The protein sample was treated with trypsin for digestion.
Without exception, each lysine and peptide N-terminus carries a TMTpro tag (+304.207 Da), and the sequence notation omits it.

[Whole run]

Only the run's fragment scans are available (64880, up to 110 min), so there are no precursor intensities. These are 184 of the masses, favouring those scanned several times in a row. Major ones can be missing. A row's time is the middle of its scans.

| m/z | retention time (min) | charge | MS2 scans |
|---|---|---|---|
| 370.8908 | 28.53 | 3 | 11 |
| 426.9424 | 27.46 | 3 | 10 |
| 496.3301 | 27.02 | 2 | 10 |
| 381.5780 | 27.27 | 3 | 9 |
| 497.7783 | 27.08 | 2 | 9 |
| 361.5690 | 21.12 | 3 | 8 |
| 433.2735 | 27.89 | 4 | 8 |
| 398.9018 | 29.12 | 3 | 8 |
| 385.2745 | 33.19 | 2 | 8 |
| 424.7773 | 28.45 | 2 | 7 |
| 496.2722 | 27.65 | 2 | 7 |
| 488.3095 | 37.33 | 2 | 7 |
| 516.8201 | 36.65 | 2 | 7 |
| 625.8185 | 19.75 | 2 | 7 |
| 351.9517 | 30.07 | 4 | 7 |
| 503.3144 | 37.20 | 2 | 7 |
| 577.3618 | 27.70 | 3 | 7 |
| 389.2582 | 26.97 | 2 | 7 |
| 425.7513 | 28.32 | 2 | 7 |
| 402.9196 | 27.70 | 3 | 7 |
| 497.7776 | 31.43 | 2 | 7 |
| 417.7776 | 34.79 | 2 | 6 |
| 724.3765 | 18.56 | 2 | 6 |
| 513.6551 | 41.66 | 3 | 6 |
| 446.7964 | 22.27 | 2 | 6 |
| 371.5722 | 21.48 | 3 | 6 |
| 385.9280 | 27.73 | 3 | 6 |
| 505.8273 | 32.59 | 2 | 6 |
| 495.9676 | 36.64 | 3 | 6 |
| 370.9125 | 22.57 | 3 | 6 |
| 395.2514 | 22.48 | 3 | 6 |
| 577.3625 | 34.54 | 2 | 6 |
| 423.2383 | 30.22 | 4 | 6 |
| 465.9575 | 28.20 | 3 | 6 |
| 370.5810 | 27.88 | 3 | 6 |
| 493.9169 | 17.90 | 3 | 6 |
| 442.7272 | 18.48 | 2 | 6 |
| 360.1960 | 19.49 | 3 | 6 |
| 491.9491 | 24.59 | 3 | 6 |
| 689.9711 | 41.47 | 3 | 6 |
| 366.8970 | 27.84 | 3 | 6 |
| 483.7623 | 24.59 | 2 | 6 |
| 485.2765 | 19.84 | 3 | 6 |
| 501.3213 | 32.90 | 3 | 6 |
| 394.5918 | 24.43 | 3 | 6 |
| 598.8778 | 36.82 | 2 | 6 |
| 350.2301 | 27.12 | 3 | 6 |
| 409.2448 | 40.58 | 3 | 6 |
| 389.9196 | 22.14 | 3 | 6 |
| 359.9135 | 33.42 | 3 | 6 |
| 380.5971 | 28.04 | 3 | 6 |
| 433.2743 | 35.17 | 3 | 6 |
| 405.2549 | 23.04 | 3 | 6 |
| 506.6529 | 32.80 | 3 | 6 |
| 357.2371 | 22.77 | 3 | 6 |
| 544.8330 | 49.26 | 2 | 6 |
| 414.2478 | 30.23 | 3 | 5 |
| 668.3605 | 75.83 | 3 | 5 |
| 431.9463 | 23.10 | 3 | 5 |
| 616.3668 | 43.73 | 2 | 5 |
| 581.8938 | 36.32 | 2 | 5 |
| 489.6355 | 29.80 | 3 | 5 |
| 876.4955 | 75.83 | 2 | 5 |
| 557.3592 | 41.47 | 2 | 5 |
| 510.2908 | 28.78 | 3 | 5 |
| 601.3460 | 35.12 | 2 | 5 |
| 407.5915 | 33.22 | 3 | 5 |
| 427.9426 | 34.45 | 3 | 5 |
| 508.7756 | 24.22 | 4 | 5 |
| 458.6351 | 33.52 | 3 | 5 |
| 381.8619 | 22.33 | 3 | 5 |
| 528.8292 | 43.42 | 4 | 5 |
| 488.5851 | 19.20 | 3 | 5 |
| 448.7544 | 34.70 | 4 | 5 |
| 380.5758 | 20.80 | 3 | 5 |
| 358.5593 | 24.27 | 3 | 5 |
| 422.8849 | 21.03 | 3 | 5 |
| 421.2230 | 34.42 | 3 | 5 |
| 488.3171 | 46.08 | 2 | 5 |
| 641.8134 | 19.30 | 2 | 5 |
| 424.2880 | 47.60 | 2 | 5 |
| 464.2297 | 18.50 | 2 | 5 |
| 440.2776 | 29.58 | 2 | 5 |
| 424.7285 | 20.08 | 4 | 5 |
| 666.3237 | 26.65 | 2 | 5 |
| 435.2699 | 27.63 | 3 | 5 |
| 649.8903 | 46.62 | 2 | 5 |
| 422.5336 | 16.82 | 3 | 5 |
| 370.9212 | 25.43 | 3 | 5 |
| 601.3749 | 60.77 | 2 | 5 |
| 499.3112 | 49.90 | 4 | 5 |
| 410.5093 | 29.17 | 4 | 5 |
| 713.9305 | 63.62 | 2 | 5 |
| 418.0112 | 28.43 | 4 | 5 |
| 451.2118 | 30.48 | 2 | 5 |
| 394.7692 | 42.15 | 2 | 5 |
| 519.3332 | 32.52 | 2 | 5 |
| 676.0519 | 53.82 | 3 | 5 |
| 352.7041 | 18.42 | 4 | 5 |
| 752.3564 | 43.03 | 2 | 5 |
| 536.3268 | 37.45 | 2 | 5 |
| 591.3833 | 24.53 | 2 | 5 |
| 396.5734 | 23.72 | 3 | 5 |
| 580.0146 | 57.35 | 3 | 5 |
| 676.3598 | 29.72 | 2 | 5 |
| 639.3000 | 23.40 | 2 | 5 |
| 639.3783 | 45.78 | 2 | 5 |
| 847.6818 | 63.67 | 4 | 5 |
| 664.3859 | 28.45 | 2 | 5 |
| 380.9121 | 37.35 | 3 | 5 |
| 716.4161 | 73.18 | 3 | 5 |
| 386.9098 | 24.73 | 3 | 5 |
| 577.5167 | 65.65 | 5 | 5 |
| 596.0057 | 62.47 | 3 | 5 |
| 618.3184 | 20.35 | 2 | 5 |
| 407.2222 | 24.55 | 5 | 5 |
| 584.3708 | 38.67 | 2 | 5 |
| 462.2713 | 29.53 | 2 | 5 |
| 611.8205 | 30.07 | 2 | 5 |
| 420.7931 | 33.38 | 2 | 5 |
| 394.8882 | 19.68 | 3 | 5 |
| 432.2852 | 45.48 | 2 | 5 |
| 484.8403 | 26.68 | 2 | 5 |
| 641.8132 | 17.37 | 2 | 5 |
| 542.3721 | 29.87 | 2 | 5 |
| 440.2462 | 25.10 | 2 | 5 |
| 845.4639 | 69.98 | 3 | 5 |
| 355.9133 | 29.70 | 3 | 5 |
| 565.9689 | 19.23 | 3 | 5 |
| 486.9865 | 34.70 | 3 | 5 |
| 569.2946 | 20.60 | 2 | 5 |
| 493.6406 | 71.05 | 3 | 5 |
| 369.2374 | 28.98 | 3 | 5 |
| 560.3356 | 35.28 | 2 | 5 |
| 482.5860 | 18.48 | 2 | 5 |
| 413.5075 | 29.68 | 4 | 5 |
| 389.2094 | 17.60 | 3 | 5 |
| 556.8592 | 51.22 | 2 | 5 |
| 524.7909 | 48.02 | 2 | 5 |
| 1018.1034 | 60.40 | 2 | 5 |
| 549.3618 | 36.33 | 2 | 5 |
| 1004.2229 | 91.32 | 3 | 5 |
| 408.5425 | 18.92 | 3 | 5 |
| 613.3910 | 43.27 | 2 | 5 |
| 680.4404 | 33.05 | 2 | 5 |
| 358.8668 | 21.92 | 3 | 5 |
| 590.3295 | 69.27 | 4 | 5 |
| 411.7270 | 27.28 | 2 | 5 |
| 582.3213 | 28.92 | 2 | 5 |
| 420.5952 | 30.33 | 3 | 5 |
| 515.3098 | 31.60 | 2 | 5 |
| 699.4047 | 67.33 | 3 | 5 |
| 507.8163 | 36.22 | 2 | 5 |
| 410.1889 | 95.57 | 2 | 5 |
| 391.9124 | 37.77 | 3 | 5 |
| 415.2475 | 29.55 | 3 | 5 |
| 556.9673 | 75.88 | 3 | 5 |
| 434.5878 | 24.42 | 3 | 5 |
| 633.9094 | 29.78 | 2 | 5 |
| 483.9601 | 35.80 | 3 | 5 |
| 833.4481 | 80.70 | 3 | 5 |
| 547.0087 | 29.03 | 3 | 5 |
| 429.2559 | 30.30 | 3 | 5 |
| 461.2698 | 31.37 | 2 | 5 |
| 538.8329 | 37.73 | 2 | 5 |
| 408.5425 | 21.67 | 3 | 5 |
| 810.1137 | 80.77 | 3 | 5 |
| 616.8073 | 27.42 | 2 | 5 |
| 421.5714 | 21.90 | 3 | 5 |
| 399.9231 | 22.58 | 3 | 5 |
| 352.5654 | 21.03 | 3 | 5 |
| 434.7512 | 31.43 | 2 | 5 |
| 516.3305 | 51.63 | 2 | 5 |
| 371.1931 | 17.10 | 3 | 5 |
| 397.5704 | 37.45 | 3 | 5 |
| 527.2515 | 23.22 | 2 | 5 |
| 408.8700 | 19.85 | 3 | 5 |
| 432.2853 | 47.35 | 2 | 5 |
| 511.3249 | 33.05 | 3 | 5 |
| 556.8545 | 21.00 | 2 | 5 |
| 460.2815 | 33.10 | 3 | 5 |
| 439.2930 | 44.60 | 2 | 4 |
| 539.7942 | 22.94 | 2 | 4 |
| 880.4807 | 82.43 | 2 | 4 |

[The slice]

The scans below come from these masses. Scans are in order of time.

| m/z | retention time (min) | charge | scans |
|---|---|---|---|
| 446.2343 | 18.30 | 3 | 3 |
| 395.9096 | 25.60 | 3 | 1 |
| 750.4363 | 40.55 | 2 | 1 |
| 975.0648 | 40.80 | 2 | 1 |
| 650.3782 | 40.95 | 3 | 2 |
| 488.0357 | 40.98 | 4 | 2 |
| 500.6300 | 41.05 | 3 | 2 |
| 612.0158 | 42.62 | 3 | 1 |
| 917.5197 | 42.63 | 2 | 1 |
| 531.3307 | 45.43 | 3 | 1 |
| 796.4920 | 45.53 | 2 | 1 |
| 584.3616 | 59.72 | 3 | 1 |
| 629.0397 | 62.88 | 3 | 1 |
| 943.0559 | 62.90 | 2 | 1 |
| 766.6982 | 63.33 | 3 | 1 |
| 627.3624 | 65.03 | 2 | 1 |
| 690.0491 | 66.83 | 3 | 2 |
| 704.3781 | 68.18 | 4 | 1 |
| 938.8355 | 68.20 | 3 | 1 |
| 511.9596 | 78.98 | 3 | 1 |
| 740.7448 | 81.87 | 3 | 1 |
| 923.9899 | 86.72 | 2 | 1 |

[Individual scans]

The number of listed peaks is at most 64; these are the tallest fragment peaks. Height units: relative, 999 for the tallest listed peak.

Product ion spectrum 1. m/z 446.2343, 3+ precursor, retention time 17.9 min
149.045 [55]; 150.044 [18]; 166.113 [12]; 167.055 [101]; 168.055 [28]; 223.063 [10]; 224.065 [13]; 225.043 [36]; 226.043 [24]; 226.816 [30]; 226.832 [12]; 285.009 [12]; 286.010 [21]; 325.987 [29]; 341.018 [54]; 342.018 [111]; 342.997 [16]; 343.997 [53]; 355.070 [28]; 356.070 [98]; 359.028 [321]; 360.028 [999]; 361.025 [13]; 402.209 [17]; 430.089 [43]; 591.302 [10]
What each peak is:
ion	m/z
y2^2 +RR	166.113
y8^2	402.209
b3 +NDG	591.302
Peptide matches:
1) NDGASAADRR, probable

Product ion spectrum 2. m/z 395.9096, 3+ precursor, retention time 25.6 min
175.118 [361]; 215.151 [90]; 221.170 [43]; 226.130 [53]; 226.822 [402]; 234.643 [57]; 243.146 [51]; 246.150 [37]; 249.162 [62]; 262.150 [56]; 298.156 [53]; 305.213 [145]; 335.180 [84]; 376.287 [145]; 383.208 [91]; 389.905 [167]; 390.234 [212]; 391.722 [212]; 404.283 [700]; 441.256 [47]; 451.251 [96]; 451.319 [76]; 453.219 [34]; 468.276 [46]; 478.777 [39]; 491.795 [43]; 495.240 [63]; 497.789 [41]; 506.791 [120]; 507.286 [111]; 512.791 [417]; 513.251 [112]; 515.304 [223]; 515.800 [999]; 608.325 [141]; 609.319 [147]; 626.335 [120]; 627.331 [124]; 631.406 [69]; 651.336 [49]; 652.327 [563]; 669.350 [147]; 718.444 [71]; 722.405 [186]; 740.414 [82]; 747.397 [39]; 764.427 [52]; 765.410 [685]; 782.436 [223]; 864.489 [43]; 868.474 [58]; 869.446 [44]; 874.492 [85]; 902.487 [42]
What each peak is:
ion	m/z
y1 +R	175.118
y3 +HR	468.276
y3^2	234.643
y6 +GGS	669.350
y6^2	335.180
y7 +L	782.436
y7^2	391.722
b1 +V	404.283
b4 +LGG	631.406
b5 +S	718.444
y3-17	451.251
y3-17^2	226.130
y5-17^2	298.156
y6-18	651.336
y6-17	652.327
y7-18	764.427
y7-17	765.410
y7-17^2	383.208
b7-17^2	497.789
a1	376.287
p-18^3	389.905
p-17^3	390.234
whole tag	305.213
Peptide matches:
1) VLGGSHRR, confident

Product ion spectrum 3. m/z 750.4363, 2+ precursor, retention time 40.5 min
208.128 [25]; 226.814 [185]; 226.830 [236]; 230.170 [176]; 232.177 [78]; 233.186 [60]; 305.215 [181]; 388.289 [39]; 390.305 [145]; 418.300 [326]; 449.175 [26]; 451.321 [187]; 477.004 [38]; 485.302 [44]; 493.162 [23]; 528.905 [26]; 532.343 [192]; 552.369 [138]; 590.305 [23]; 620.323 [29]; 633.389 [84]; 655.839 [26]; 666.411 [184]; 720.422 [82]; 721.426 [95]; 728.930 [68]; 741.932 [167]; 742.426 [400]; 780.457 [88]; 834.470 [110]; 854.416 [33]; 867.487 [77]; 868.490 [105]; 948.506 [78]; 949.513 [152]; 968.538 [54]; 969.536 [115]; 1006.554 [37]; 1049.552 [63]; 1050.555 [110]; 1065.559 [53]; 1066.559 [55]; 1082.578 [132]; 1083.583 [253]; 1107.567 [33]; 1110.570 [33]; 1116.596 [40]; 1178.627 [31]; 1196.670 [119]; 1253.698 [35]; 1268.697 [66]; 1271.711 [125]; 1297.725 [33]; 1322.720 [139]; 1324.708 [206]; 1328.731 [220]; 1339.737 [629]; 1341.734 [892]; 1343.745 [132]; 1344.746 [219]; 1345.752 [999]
What each peak is:
ion	m/z
y1 +K	451.321
y2 +T	552.369
y3 +N	666.411
y4 +N	780.457
y5 +S	867.487
y6 +T	968.538
y7 +N	1082.578
b1 +L	418.300
b2 +N	532.343
b3 +T	633.389
b4 +S	720.422
b5 +N	834.470
b6 +N	948.506
b7 +T	1049.552
y7-17	1065.559
a1	390.305
p-17^2	741.932
whole tag	305.215
y7-17 13C	1066.559
Peptide matches:
1) LNTSNNTK, confident

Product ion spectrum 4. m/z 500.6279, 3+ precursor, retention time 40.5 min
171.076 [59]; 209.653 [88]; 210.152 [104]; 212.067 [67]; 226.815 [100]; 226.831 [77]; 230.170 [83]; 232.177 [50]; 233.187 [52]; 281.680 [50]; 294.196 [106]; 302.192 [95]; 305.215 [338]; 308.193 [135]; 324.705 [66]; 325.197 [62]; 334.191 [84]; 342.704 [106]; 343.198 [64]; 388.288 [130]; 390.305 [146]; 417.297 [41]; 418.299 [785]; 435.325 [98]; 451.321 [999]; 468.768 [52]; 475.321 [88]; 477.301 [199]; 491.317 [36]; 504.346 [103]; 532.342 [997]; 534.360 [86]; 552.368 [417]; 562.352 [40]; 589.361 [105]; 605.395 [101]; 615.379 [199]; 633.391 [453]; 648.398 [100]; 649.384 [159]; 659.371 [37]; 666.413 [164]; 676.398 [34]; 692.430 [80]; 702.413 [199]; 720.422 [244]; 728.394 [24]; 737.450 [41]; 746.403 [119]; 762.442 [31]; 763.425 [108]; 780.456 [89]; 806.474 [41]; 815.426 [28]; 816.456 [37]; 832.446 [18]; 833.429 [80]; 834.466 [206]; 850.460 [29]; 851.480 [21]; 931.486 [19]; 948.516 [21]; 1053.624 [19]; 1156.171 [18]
The same neutral mass as scan 3, at another charge and at about the same time. Shared peaks include that scan's b3, b4, b5, b6, y1, y2, y3 and y4.
What each peak is:
ion	m/z
y1 +K	451.321
y2 +T	552.368
y3 +N	666.413
y4 +N	780.456
b1 +L	418.299
b2 +N	532.342
b3 +T	633.391
b4 +S	720.422
b5 +N	834.466
b6 +N	948.516
y2-18	534.360
y3-18	648.398
y3-17	649.384
y3-18^2	324.705
y3-17^2	325.197
y4-18	762.442
y4-17	763.425
y5-17	850.460
b3-18	615.379
b4-18	702.413
b5-18	816.456
b6-17	931.486
a1	390.305
a2	504.346
a3	605.395
a4	692.430
a5	806.474
whole tag	305.215
Peptide matches:
1) LNTSNNTK, confident

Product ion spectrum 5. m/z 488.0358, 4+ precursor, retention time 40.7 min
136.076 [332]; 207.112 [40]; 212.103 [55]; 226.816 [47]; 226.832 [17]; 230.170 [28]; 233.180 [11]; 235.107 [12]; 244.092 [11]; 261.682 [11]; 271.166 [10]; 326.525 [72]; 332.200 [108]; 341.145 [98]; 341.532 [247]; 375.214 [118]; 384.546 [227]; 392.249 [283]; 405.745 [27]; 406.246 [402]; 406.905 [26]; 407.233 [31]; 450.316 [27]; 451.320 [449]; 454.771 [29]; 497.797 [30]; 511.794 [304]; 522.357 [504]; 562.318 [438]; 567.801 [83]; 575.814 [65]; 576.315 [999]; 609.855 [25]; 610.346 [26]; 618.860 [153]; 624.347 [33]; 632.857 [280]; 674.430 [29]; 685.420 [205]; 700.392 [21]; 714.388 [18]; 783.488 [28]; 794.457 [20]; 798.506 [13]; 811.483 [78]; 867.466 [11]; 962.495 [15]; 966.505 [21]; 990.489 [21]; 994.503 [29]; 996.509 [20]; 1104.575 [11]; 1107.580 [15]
What each peak is:
ion	m/z
y1 +K	451.320
y2 +A	522.357
y2^2	261.682
y3 +Y	685.420
y4 +L	798.506
b3 +RVN	674.430
b4 +H	811.483
b4^2	406.246
b4^3	271.166
b5^2 +P	454.771
b6^2 +N	511.794
b6^3	341.532
b7^2 +E	576.315
b7^3	384.546
b8^2 +L	632.857
b9^2 +Y	714.388
b4-17	794.457
b7-17^2	567.801
b8-17^2	624.347
a4	783.488
int. YA-28	207.112
int. PN	212.103
int. YA	235.107
int. NE	244.092
int. PNE	341.145
imm(Y)	136.076
Peptide matches:
1) RVNHPNELYAK, confident

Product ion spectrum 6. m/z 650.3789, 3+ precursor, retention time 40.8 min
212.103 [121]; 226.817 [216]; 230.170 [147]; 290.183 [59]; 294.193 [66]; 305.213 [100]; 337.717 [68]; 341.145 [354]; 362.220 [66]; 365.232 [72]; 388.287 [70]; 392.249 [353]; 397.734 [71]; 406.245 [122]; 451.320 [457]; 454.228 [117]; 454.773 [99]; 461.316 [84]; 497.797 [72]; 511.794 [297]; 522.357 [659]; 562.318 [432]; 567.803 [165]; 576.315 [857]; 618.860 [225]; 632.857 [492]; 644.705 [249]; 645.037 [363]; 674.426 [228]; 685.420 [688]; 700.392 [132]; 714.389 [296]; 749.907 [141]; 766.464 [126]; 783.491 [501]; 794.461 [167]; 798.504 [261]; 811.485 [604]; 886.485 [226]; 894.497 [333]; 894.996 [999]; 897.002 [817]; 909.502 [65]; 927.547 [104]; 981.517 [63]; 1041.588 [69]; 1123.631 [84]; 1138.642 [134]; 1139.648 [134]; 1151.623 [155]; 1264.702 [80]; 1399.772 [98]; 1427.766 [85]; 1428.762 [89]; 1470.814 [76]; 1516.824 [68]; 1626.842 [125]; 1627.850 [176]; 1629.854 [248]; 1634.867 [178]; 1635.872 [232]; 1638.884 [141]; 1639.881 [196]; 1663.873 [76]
Same neutral mass as scan 5, in a different charge state and at about the same time. Shared peaks include scan 5's b6^2, b7^2, b8^2, b9^2, y1, y2, y3 and y4.
What each peak is:
ion	m/z
y1 +K	451.320
y2 +A	522.357
y3 +Y	685.420
y4 +L	798.504
y5 +E	927.547
y6 +N	1041.588
y7 +P	1138.642
b1 +R	461.316
b3 +VN	674.426
b3^2	337.717
b4 +H	811.485
b4^2	406.245
b5^2 +P	454.773
b6^2 +N	511.794
b7 +E	1151.623
b7^2	576.315
b8 +L	1264.702
b8^2	632.857
b9 +Y	1427.766
b9^2	714.389
b10^2 +A	749.907
b4-17	794.461
b4-17^2	397.734
b7-17^2	567.803
a4	783.491
a7	1123.631
a9	1399.772
p-17^3	644.705
int. PN	212.103
int. PNE	341.145
int. PNEL	454.228
whole tag	305.213
p-17^3 13C	645.037
y7 13C	1139.648
b9 13C	1428.762
Peptide matches:
1) RVNHPNELYAK, confident

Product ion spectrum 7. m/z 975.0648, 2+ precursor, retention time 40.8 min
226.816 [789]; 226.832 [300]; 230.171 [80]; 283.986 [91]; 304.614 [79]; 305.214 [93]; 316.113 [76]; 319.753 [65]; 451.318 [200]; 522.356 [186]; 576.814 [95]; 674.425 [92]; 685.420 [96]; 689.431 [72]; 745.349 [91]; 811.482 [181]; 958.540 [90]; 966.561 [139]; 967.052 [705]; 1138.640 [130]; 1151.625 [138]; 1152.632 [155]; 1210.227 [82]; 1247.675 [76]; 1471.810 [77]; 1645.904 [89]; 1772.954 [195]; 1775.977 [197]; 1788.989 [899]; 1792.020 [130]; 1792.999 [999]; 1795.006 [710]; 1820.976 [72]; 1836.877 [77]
Same neutral mass as scan 6, at another charge and at about the same time. The peaks in common include that scan's b3, b4, b7, y1, y2, y3 and y7.
What each peak is:
ion	m/z
y1 +K	451.318
y2 +A	522.356
y3 +Y	685.420
y7	1138.640
b3 +RVN	674.425
b4 +H	811.482
b7 +PNE	1151.625
b8-17	1247.675
whole tag	305.214
b7 13C	1152.632
Peptide matches:
1) RVNHPNELYAK, confident

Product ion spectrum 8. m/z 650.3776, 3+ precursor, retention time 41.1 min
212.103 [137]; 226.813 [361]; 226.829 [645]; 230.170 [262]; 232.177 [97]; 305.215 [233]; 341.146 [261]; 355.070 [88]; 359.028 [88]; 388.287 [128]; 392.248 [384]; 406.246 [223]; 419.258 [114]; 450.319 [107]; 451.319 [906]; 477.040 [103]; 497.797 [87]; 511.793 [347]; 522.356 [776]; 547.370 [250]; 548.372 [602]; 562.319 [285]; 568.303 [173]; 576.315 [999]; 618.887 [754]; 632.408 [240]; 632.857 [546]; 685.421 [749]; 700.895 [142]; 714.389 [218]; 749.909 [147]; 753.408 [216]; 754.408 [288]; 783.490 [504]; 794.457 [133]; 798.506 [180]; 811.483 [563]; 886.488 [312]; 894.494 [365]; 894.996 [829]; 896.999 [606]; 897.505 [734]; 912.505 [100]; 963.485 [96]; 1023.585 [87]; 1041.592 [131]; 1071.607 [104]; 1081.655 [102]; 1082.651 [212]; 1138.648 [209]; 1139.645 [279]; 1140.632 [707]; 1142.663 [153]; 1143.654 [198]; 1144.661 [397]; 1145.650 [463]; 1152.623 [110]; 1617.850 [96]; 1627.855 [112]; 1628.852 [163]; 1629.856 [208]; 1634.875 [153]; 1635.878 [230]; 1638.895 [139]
The same neutral mass as scan 5, in a different charge state and at about the same time. Recurring here: that scan's b6^2, b7^2, b8^2, b9^2, y1, y2, y3 and y4.
What each peak is:
ion	m/z
y1 +K	451.319
y2 +A	522.356
y3 +Y	685.421
y4 +L	798.506
y6 +NE	1041.592
y7 +P	1138.648
b4	811.483
b4^2	406.246
b6^2 +PN	511.793
b7^2 +E	576.315
b8^2 +L	632.857
b9^2 +Y	714.389
b10^2 +A	749.909
y6-18	1023.585
b4-17	794.457
a4	783.490
int. PNE	341.146
whole tag	305.215
y7 13C	1139.645
Peptide matches:
1) RVNHPNELYAK, confident

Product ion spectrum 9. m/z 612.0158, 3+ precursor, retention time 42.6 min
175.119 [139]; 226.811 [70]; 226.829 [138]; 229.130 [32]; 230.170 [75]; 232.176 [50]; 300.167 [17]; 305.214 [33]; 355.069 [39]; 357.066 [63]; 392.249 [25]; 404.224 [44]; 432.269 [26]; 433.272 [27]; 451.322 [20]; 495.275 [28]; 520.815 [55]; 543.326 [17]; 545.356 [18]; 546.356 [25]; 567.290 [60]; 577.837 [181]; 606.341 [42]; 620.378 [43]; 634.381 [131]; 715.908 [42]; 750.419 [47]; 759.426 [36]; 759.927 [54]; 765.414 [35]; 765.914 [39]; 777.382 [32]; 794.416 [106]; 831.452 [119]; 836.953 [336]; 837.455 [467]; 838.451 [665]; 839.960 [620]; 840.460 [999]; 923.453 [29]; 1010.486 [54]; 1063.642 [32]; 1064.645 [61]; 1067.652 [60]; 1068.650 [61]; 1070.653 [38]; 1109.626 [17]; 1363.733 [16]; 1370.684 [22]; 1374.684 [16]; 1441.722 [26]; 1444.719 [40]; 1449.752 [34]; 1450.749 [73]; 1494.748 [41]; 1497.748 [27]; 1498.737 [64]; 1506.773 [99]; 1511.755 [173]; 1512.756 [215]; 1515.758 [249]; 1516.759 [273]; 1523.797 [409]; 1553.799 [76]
What each peak is:
ion	m/z
y1 +R	175.119
y4 +SAA	404.224
y5 +Y	567.290
y7 +NL	794.416
y8 +E	923.453
y9 +S	1010.486
b1 +S	392.249
b4^2 +KSE	520.815
b5^2 +N	577.837
b6^2 +L	634.381
b7^2 +Y	715.908
b8^2 +S	759.426
y2-17	229.130
y3-17	300.167
y7-17	777.382
b8-18^2	750.419
p-17^3	606.341
whole tag	305.214
b8^2 13C	759.927
Peptide matches:
1) SKSENLYSAAR, probable

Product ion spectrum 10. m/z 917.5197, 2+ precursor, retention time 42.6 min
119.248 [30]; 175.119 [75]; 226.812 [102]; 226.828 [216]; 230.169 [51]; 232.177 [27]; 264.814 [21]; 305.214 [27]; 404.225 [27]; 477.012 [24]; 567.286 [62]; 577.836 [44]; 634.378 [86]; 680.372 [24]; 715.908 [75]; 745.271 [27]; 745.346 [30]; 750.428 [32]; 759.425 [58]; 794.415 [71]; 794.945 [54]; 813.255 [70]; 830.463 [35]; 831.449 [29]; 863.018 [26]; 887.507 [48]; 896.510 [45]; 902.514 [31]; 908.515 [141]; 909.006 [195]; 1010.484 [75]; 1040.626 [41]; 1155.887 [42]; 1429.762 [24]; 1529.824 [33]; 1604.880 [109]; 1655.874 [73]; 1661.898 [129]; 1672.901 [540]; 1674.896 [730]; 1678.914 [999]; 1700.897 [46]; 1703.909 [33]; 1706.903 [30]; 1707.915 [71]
The same neutral mass as scan 9, at another charge and at about the same time. Shared peaks include that scan's b6^2, b7^2, b8^2, y1, y4, y5, y7 and y9.
What each peak is:
ion	m/z
y1 +R	175.119
y4 +SAA	404.225
y5 +Y	567.286
y6 +L	680.372
y7 +N	794.415
y9 +SE	1010.484
b4	1040.626
b5^2 +N	577.836
b6^2 +L	634.378
b7^2 +Y	715.908
b8^2 +S	759.425
b9^2 +A	794.945
b10^2 +A	830.463
b8-18^2	750.428
p-18^2	908.515
p-17^2	909.006
whole tag	305.214
Peptide matches:
1) SKSENLYSAAR, confident

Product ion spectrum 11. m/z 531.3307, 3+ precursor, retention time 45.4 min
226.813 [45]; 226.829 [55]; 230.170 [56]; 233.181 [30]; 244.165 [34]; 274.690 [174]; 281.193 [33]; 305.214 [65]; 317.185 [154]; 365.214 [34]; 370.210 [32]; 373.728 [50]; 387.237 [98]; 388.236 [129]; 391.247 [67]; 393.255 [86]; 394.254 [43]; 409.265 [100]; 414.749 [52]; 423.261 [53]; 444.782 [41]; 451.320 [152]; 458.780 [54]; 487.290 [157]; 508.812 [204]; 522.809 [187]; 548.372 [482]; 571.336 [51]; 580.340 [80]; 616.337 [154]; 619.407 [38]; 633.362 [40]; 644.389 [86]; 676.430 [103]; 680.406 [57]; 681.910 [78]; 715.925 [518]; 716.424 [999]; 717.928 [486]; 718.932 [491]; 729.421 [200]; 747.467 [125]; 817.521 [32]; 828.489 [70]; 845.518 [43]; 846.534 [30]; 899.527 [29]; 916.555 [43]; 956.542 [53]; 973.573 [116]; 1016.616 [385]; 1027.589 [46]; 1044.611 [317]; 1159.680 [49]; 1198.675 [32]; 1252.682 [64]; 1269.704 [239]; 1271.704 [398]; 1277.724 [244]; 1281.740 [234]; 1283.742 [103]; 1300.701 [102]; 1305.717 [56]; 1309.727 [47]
What each peak is:
ion	m/z
y1 +K	451.320
y2 +P	548.372
y2^2	274.690
y3 +A	619.407
y4 +G	676.430
y5 +A	747.467
y6 +V	846.534
b3 +GRD	633.362
b3^2	317.185
b4^2 +L	373.728
b5 +V	845.518
b5^2	423.261
b6 +A	916.555
b6^2	458.780
b7 +G	973.573
b7^2	487.290
b8 +A	1044.611
b8^2	522.809
b9^2 +P	571.336
b3-17	616.337
b4-17	729.421
b4-17^2	365.214
b5-17	828.489
b5-17^2	414.749
b6-17	899.527
b7-17	956.542
b8-17	1027.589
a5	817.521
a8	1016.616
whole tag	305.214
Peptide matches:
1) GRDLVAGAPK, confident

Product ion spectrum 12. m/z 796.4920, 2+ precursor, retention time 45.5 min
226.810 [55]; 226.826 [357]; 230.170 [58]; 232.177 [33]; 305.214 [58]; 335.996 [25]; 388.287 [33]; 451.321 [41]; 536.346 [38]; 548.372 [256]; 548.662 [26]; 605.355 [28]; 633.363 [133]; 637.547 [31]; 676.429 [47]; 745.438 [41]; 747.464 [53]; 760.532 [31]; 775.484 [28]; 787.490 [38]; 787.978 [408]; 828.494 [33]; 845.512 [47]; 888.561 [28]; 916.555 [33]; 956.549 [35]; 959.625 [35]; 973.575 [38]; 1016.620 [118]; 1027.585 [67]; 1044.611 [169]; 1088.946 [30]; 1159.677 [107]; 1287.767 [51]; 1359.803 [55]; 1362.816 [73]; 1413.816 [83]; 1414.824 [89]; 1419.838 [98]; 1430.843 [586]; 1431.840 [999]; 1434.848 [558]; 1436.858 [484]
The same neutral mass as scan 11, in a different charge state and at about the same time. The peaks in common include scan 11's b5, b6, b7, b8, y1, y2, y4 and y5.
What each peak is:
ion	m/z
y1 +K	451.321
y2 +P	548.372
y4 +GA	676.429
y5 +A	747.464
y7 +LV	959.625
b3 +GRD	633.363
b5 +LV	845.512
b6 +A	916.555
b7 +G	973.575
b8 +A	1044.611
b5-17	828.494
b7-17	956.549
b8-17	1027.585
a6	888.561
a8	1016.620
p-18^2	787.490
p-17^2	787.978
whole tag	305.214
Peptide matches:
1) GRDLVAGAPK, confident

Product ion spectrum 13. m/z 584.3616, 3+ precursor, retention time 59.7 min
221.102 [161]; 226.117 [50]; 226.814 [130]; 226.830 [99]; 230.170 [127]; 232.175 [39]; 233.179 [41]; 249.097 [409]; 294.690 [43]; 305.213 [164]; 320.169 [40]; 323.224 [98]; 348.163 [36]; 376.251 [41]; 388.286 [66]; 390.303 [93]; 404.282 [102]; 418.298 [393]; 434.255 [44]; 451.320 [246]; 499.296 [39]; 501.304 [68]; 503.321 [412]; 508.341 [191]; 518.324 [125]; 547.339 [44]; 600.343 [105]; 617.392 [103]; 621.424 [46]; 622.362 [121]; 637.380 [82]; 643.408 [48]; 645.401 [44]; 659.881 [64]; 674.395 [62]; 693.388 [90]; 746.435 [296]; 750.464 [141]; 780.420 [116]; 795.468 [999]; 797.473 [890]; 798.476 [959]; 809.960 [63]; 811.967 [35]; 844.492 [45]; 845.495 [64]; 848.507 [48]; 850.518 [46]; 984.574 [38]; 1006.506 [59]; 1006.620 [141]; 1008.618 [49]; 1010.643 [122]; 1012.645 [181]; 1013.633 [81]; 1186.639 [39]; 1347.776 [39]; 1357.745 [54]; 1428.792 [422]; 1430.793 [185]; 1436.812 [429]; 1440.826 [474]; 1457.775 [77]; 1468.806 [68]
What each peak is:
ion	m/z
y1 +K	451.320
y2 +G	508.341
y3 +E	637.380
y4 +L	750.464
y6^2 +VR	503.321
y9 +NVE	1347.776
y9^2	674.395
b1 +V	404.282
b2 +N	518.324
b3 +V	617.392
b4 +E	746.435
b5 +V	845.495
b6^2 +R	501.304
b8^2 +LE	622.362
b6-17	984.574
whole tag	305.213
Peptide matches:
1) VNVEVRLEGK, confident

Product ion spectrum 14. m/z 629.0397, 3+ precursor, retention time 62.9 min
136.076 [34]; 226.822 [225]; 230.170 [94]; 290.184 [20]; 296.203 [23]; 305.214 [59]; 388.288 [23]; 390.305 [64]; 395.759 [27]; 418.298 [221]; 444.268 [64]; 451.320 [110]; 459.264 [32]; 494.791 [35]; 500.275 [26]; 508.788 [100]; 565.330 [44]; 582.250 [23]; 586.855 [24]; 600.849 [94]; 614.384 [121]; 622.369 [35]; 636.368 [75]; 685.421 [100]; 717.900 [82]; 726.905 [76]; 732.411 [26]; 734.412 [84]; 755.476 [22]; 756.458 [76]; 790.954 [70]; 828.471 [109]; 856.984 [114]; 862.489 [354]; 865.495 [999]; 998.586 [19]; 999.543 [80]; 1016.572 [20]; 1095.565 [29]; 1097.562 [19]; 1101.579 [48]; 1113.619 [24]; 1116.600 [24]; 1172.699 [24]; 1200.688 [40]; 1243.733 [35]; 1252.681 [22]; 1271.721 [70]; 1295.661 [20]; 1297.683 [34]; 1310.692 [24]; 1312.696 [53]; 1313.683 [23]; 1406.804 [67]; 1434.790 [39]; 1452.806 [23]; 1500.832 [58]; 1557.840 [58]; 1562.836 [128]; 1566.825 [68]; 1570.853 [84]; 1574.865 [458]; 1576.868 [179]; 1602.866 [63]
What each peak is:
ion	m/z
y1 +K	451.320
y2 +Y	614.384
y3 +A	685.421
y4 +A	756.458
y6 +EL	998.586
y7 +D	1113.619
y10^2 +PTR	734.412
b1 +L	418.298
b5^2	444.268
b6 +E	1016.572
b6^2	508.788
b7^2 +L	565.330
b8 +A	1200.688
b8^2	600.849
b9 +A	1271.721
b9^2	636.368
b10 +Y	1434.790
b10^2	717.900
y8-17	1252.681
b4-17	755.476
b6-17	999.543
b6-17^2	500.275
a1	390.305
a8	1172.699
a9	1243.733
a10	1406.804
imm(Y)	136.076
whole tag	305.214
Peptide matches:
1) LPTRDELAAYK, confident

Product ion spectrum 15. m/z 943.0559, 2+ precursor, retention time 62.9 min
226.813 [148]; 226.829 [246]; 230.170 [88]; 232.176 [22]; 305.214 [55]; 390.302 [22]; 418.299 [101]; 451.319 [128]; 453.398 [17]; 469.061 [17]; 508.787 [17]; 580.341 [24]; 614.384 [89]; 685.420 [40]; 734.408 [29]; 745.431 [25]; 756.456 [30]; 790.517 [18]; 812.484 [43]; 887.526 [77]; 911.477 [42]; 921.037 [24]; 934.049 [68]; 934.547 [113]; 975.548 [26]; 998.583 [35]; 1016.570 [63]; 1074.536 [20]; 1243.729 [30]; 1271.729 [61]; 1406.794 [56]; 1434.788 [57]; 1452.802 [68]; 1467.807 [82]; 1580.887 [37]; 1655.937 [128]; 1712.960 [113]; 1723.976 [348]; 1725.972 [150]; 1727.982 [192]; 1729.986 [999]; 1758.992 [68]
The same neutral mass as scan 14, at another charge and at about the same time. Shared peaks include scan 14's b9, b10, y1, y2, y3, y4, y6 and y10^2.
What each peak is:
ion	m/z
y1 +K	451.319
y2 +Y	614.384
y3 +A	685.420
y4 +A	756.456
y6 +EL	998.583
y10	1467.807
y10^2	734.408
b1 +L	418.299
b5	887.526
b6 +E	1016.570
b6^2	508.787
b9 +LAA	1271.729
b10 +Y	1434.788
a1	390.302
a9	1243.729
a10	1406.794
p-18^2	934.049
p-17^2	934.547
whole tag	305.214
Peptide matches:
1) LPTRDELAAYK, confident

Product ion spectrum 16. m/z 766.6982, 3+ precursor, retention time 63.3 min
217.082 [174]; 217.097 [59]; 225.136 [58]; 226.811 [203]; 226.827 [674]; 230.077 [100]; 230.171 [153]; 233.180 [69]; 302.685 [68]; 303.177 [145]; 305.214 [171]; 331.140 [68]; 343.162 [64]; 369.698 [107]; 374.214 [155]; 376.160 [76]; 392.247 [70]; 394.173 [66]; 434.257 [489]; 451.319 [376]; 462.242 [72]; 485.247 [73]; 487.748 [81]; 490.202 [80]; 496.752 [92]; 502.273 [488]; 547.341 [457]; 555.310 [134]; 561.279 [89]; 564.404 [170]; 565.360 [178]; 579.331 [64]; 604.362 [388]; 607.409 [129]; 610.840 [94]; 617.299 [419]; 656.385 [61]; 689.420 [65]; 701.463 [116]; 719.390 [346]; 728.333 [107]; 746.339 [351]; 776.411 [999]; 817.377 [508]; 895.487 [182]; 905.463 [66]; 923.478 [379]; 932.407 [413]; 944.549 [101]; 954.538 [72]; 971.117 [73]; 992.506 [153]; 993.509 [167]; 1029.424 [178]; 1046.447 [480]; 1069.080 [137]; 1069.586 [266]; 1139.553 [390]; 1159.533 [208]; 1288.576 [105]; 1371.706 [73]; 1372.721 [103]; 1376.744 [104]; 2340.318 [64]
What each peak is:
ion	m/z
y2 +QR	303.177
y3 +A	374.214
y4 +Q	502.273
y5 +D	617.299
y6 +E	746.339
y7 +A	817.377
y8 +D	932.407
y9 +N	1046.447
y10 +L	1159.533
y11 +E	1288.576
b1 +E	434.257
b2 +I	547.341
b3 +G	604.362
b4 +N(+0.98)	719.390
b5 +G	776.411
b6 +F	923.478
b8 +SE	1139.553
y4-17	485.247
y6-18	728.333
y9-17	1029.424
b6-18	905.463
b7-18	992.506
a6	895.487
int. SE	217.082
int. ND	230.077
int. LND	343.162
whole tag	305.214
b7-18 13C	993.509
Peptide matches:
1) EIGN(+0.98)GFSELNDAEDQAQR, confident

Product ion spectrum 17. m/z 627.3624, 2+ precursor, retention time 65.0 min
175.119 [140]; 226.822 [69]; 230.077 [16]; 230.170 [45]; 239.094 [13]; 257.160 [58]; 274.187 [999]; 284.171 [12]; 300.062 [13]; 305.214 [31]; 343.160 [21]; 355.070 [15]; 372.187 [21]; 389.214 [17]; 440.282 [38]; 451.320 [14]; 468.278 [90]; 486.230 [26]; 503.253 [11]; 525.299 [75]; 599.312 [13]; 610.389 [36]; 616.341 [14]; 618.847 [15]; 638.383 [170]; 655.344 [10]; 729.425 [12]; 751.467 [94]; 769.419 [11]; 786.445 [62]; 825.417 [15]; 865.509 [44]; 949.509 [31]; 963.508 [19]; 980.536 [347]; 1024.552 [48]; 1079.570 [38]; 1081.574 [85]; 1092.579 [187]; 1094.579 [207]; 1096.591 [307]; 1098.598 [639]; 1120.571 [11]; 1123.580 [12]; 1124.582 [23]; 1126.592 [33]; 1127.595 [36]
What each peak is:
ion	m/z
y1 +R	175.119
y2 +V	274.187
y3 +D	389.214
y4 +N	503.253
y5 +L	616.341
y6 +L	729.425
y7 +G	786.445
b1 +Y	468.278
b2 +G	525.299
b3 +L	638.383
b4 +L	751.467
b5 +N	865.509
b6 +D	980.536
y2-17	257.160
y3-17	372.187
y4-17	486.230
y5-17	599.312
y7-17	769.419
b6-17	963.508
a1	440.282
a3	610.389
p-17^2	618.847
int. ND	230.077
int. LND	343.160
whole tag	305.214
Peptide matches:
1) YGLLNDVR, confident

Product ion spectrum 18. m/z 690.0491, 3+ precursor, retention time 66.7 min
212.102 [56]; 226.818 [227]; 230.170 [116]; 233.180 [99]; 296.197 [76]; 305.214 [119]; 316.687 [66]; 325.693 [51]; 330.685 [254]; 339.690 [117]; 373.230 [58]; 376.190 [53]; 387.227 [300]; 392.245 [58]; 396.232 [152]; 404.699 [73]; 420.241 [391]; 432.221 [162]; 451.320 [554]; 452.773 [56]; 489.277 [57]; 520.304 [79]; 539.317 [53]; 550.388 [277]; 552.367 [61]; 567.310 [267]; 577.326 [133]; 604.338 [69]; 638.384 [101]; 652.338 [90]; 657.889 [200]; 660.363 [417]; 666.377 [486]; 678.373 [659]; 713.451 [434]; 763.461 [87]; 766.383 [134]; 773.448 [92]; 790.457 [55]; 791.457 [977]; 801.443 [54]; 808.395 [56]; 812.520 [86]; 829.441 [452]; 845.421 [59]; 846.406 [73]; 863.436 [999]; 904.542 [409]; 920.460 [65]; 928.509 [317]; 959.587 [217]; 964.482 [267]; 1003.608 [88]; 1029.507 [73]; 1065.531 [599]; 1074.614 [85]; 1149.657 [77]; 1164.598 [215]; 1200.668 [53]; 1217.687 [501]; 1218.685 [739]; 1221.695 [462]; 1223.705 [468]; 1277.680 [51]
What each peak is:
ion	m/z
y4	489.277
y5 +Y	652.338
y6 +N	766.383
y7 +P	863.436
y7^2	432.221
y8 +T	964.482
y9 +T	1065.531
y10 +V	1164.598
y11 +L	1277.680
b1 +S	392.245
b2 +Q	520.304
b3 +G	577.326
b4 +T	678.373
b5 +L	791.457
b6 +L	904.542
b7 +V	1003.608
y7-18	845.421
y7-17	846.406
b4-18	660.363
b5-18	773.448
a5	763.461
whole tag	305.214
Peptide matches:
1) SQGTLLVTTPNYSNLR, confident

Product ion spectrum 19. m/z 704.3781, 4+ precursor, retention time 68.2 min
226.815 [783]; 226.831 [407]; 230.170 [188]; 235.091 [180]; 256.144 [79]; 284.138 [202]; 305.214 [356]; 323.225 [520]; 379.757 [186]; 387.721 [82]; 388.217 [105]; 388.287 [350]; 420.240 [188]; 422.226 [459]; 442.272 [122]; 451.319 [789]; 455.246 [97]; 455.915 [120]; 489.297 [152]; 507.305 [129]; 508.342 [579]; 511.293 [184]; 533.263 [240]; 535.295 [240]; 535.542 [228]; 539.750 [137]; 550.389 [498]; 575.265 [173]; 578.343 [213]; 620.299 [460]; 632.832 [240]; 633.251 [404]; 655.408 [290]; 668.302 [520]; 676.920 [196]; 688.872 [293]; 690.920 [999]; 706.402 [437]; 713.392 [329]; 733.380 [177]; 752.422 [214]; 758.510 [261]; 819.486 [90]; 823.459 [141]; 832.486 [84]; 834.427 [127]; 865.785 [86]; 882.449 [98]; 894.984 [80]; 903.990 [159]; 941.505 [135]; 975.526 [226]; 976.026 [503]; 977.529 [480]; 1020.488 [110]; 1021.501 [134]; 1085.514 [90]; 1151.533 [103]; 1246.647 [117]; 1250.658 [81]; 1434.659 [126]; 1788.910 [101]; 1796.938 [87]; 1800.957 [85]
What each peak is:
ion	m/z
y5	533.263
y6 +S	620.299
y7 +I	733.380
y8 +T	834.427
y10 +AD	1020.488
y11 +M	1151.533
y13 +PW	1434.659
b2 +TT	507.305
b3 +A	578.343
b4 +Q	706.402
b5 +I	819.486
b7^2 +EK	690.920
b9^2 +PW	832.486
b2-18	489.297
whole tag	305.214
y10 13C	1021.501
Peptide matches:
1) TTAQIEKPWMADTISPSSSR, confident

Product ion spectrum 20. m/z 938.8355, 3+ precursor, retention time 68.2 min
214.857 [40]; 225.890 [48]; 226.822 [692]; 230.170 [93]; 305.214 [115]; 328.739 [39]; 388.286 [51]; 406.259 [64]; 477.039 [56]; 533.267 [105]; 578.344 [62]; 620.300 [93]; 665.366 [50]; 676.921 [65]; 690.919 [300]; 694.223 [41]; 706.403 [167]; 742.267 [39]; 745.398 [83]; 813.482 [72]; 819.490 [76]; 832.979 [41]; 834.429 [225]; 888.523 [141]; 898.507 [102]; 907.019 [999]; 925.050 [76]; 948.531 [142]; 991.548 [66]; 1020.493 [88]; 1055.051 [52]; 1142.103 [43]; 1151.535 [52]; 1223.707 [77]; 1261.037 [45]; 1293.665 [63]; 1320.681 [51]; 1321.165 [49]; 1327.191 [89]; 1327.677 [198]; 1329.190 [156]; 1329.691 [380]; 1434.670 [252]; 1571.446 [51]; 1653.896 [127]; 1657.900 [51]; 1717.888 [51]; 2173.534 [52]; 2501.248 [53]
The same neutral mass as scan 19, at another charge and at about the same time. Shared peaks include scan 19's b5, b7^2, y5, y6, y8, y10, y11 and y13.
What each peak is:
ion	m/z
y5	533.267
y6 +S	620.300
y8 +TI	834.429
y10 +AD	1020.493
y11 +M	1151.535
y13 +PW	1434.670
y16^2 +IEK	1055.051
b1 +T	406.259
b3 +TA	578.344
b4 +Q	706.403
b5 +I	819.490
b6 +E	948.531
b7^2 +K	690.919
b19^2	1320.681
whole tag	305.214
Peptide matches:
1) TTAQIEKPWMADTISPSSSR, confident

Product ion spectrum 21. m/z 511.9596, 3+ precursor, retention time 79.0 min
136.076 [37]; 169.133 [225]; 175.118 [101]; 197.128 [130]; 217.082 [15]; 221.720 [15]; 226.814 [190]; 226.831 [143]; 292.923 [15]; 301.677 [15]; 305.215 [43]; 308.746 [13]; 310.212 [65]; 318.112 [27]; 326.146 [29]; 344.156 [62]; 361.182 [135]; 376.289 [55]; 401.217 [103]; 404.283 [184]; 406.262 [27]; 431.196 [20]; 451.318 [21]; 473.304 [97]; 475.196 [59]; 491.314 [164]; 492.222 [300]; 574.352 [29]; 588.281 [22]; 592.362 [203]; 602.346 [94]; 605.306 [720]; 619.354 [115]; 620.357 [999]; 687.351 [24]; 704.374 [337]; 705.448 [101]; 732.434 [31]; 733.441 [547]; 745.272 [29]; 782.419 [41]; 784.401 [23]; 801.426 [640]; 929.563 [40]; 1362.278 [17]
What each peak is:
ion	m/z
y1 +R	175.118
y3 +GE	361.182
y4 +M	492.222
y5 +L	605.306
y6 +V	704.374
y7 +P	801.426
y7^2	401.217
b1 +V	404.283
b2 +S	491.314
b3 +E	620.357
b4 +L	733.441
b6 +PV	929.563
y3-17	344.156
y4-17	475.196
y5-17	588.281
y6-17	687.351
y7-17	784.401
b2-18	473.304
b3-18	602.346
a1	376.289
a3	592.362
a4	705.448
int. PV-28	169.133
int. PV	197.128
int. SE	217.082
int. LPV	310.212
int. MGE	318.112
int. LMGE	431.196
whole tag	305.215
Peptide matches:
1) VSELPVLMGER, confident

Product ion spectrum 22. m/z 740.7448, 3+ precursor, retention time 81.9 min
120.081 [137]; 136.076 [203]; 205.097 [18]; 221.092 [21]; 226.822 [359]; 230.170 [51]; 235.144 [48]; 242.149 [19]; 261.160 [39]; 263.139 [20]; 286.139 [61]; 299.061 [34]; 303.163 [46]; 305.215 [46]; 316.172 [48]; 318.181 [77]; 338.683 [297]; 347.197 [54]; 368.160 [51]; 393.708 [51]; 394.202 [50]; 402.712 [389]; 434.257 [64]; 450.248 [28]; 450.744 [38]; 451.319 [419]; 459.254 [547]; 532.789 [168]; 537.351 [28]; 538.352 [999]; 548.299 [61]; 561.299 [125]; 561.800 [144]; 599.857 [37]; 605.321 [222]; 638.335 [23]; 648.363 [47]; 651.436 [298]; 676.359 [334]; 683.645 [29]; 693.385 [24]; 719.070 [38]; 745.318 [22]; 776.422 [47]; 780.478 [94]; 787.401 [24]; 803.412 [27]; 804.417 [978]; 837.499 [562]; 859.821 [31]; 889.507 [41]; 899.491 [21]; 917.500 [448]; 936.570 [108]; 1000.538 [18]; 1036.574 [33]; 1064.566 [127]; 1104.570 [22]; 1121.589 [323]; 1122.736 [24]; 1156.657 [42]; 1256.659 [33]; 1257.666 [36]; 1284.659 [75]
What each peak is:
ion	m/z
y1 +K	451.319
y2 +S	538.352
y3 +I	651.436
y4 +E	780.478
y5 +G	837.499
y6 +V	936.570
y8 +GY	1156.657
b1 +E	434.257
b2 +N	548.299
b3 +G	605.321
b4 +A	676.359
b5 +Q	804.417
b6 +L	917.500
b7 +F	1064.566
b8 +G	1121.589
b9 +Y	1284.659
b6-18	899.491
b8-17	1104.570
a4	648.363
a5	776.422
a6	889.507
a7	1036.574
a9	1256.659
int. FG	205.097
int. GY	221.092
int. YV-28	235.144
int. QL	242.149
int. LF	261.160
int. YV	263.139
int. VGE	286.139
int. LFG	318.181
int. FGY	368.160
imm(F)	120.081
imm(Y)	136.076
whole tag	305.215
a9 13C	1257.666
Peptide matches:
1) ENGAQLFGYVGEISK, confident

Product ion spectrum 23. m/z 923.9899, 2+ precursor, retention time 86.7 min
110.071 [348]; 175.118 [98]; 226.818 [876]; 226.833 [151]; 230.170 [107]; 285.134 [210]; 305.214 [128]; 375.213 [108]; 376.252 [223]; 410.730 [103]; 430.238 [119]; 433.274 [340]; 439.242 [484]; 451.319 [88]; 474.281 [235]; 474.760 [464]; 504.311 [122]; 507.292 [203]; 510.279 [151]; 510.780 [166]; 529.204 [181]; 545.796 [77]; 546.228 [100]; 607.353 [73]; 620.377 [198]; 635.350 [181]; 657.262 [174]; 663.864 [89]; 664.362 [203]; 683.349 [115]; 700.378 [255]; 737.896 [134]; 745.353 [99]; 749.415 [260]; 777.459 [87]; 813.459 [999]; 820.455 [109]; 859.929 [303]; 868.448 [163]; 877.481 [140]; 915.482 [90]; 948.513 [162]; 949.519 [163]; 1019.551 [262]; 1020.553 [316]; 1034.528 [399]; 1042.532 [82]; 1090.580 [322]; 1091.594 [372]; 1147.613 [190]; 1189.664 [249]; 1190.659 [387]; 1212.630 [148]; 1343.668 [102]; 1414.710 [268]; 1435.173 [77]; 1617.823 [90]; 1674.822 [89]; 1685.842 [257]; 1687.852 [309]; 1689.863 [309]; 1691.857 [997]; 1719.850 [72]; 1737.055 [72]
What each peak is:
ion	m/z
y1 +R	175.118
y3 +WL	474.281
y5 +PE	700.378
y6 +L	813.459
y8 +ND	1042.532
y10 +GL	1212.630
y11 +M	1343.668
y12 +A	1414.710
b1 +Q	433.274
b2 +A	504.311
b3 +M	635.350
b7	1034.528
b8 +L	1147.613
y5-17	683.349
a3	607.353
p-17^2	915.482
whole tag	305.214
Peptide matches:
1) QAMGLNDLPEWLR, confident

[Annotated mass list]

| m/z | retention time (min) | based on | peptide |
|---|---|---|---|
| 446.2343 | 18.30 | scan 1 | NDGASAADRR |
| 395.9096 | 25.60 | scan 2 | VLGGSHRR |
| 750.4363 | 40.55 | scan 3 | LNTSNNTK |
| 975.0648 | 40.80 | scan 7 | RVNHPNELYAK |
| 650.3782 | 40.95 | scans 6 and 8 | RVNHPNELYAK |
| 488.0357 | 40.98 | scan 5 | RVNHPNELYAK |
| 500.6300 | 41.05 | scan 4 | LNTSNNTK |
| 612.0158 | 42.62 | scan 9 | SKSENLYSAAR |
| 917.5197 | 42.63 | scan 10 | SKSENLYSAAR |
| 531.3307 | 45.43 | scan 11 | GRDLVAGAPK |
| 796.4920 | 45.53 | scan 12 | GRDLVAGAPK |
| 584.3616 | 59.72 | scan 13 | VNVEVRLEGK |
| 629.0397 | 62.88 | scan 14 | LPTRDELAAYK |
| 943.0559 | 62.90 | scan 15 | LPTRDELAAYK |
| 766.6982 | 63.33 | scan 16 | EIGN(+0.98)GFSELNDAEDQAQR |
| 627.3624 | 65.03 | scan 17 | YGLLNDVR |
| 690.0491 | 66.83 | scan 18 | SQGTLLVTTPNYSNLR |
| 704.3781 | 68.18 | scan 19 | TTAQIEKPWMADTISPSSSR |
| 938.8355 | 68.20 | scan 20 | TTAQIEKPWMADTISPSSSR |
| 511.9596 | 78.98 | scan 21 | VSELPVLMGER |
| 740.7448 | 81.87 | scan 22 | ENGAQLFGYVGEISK |
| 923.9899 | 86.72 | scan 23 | QAMGLNDLPEWLR |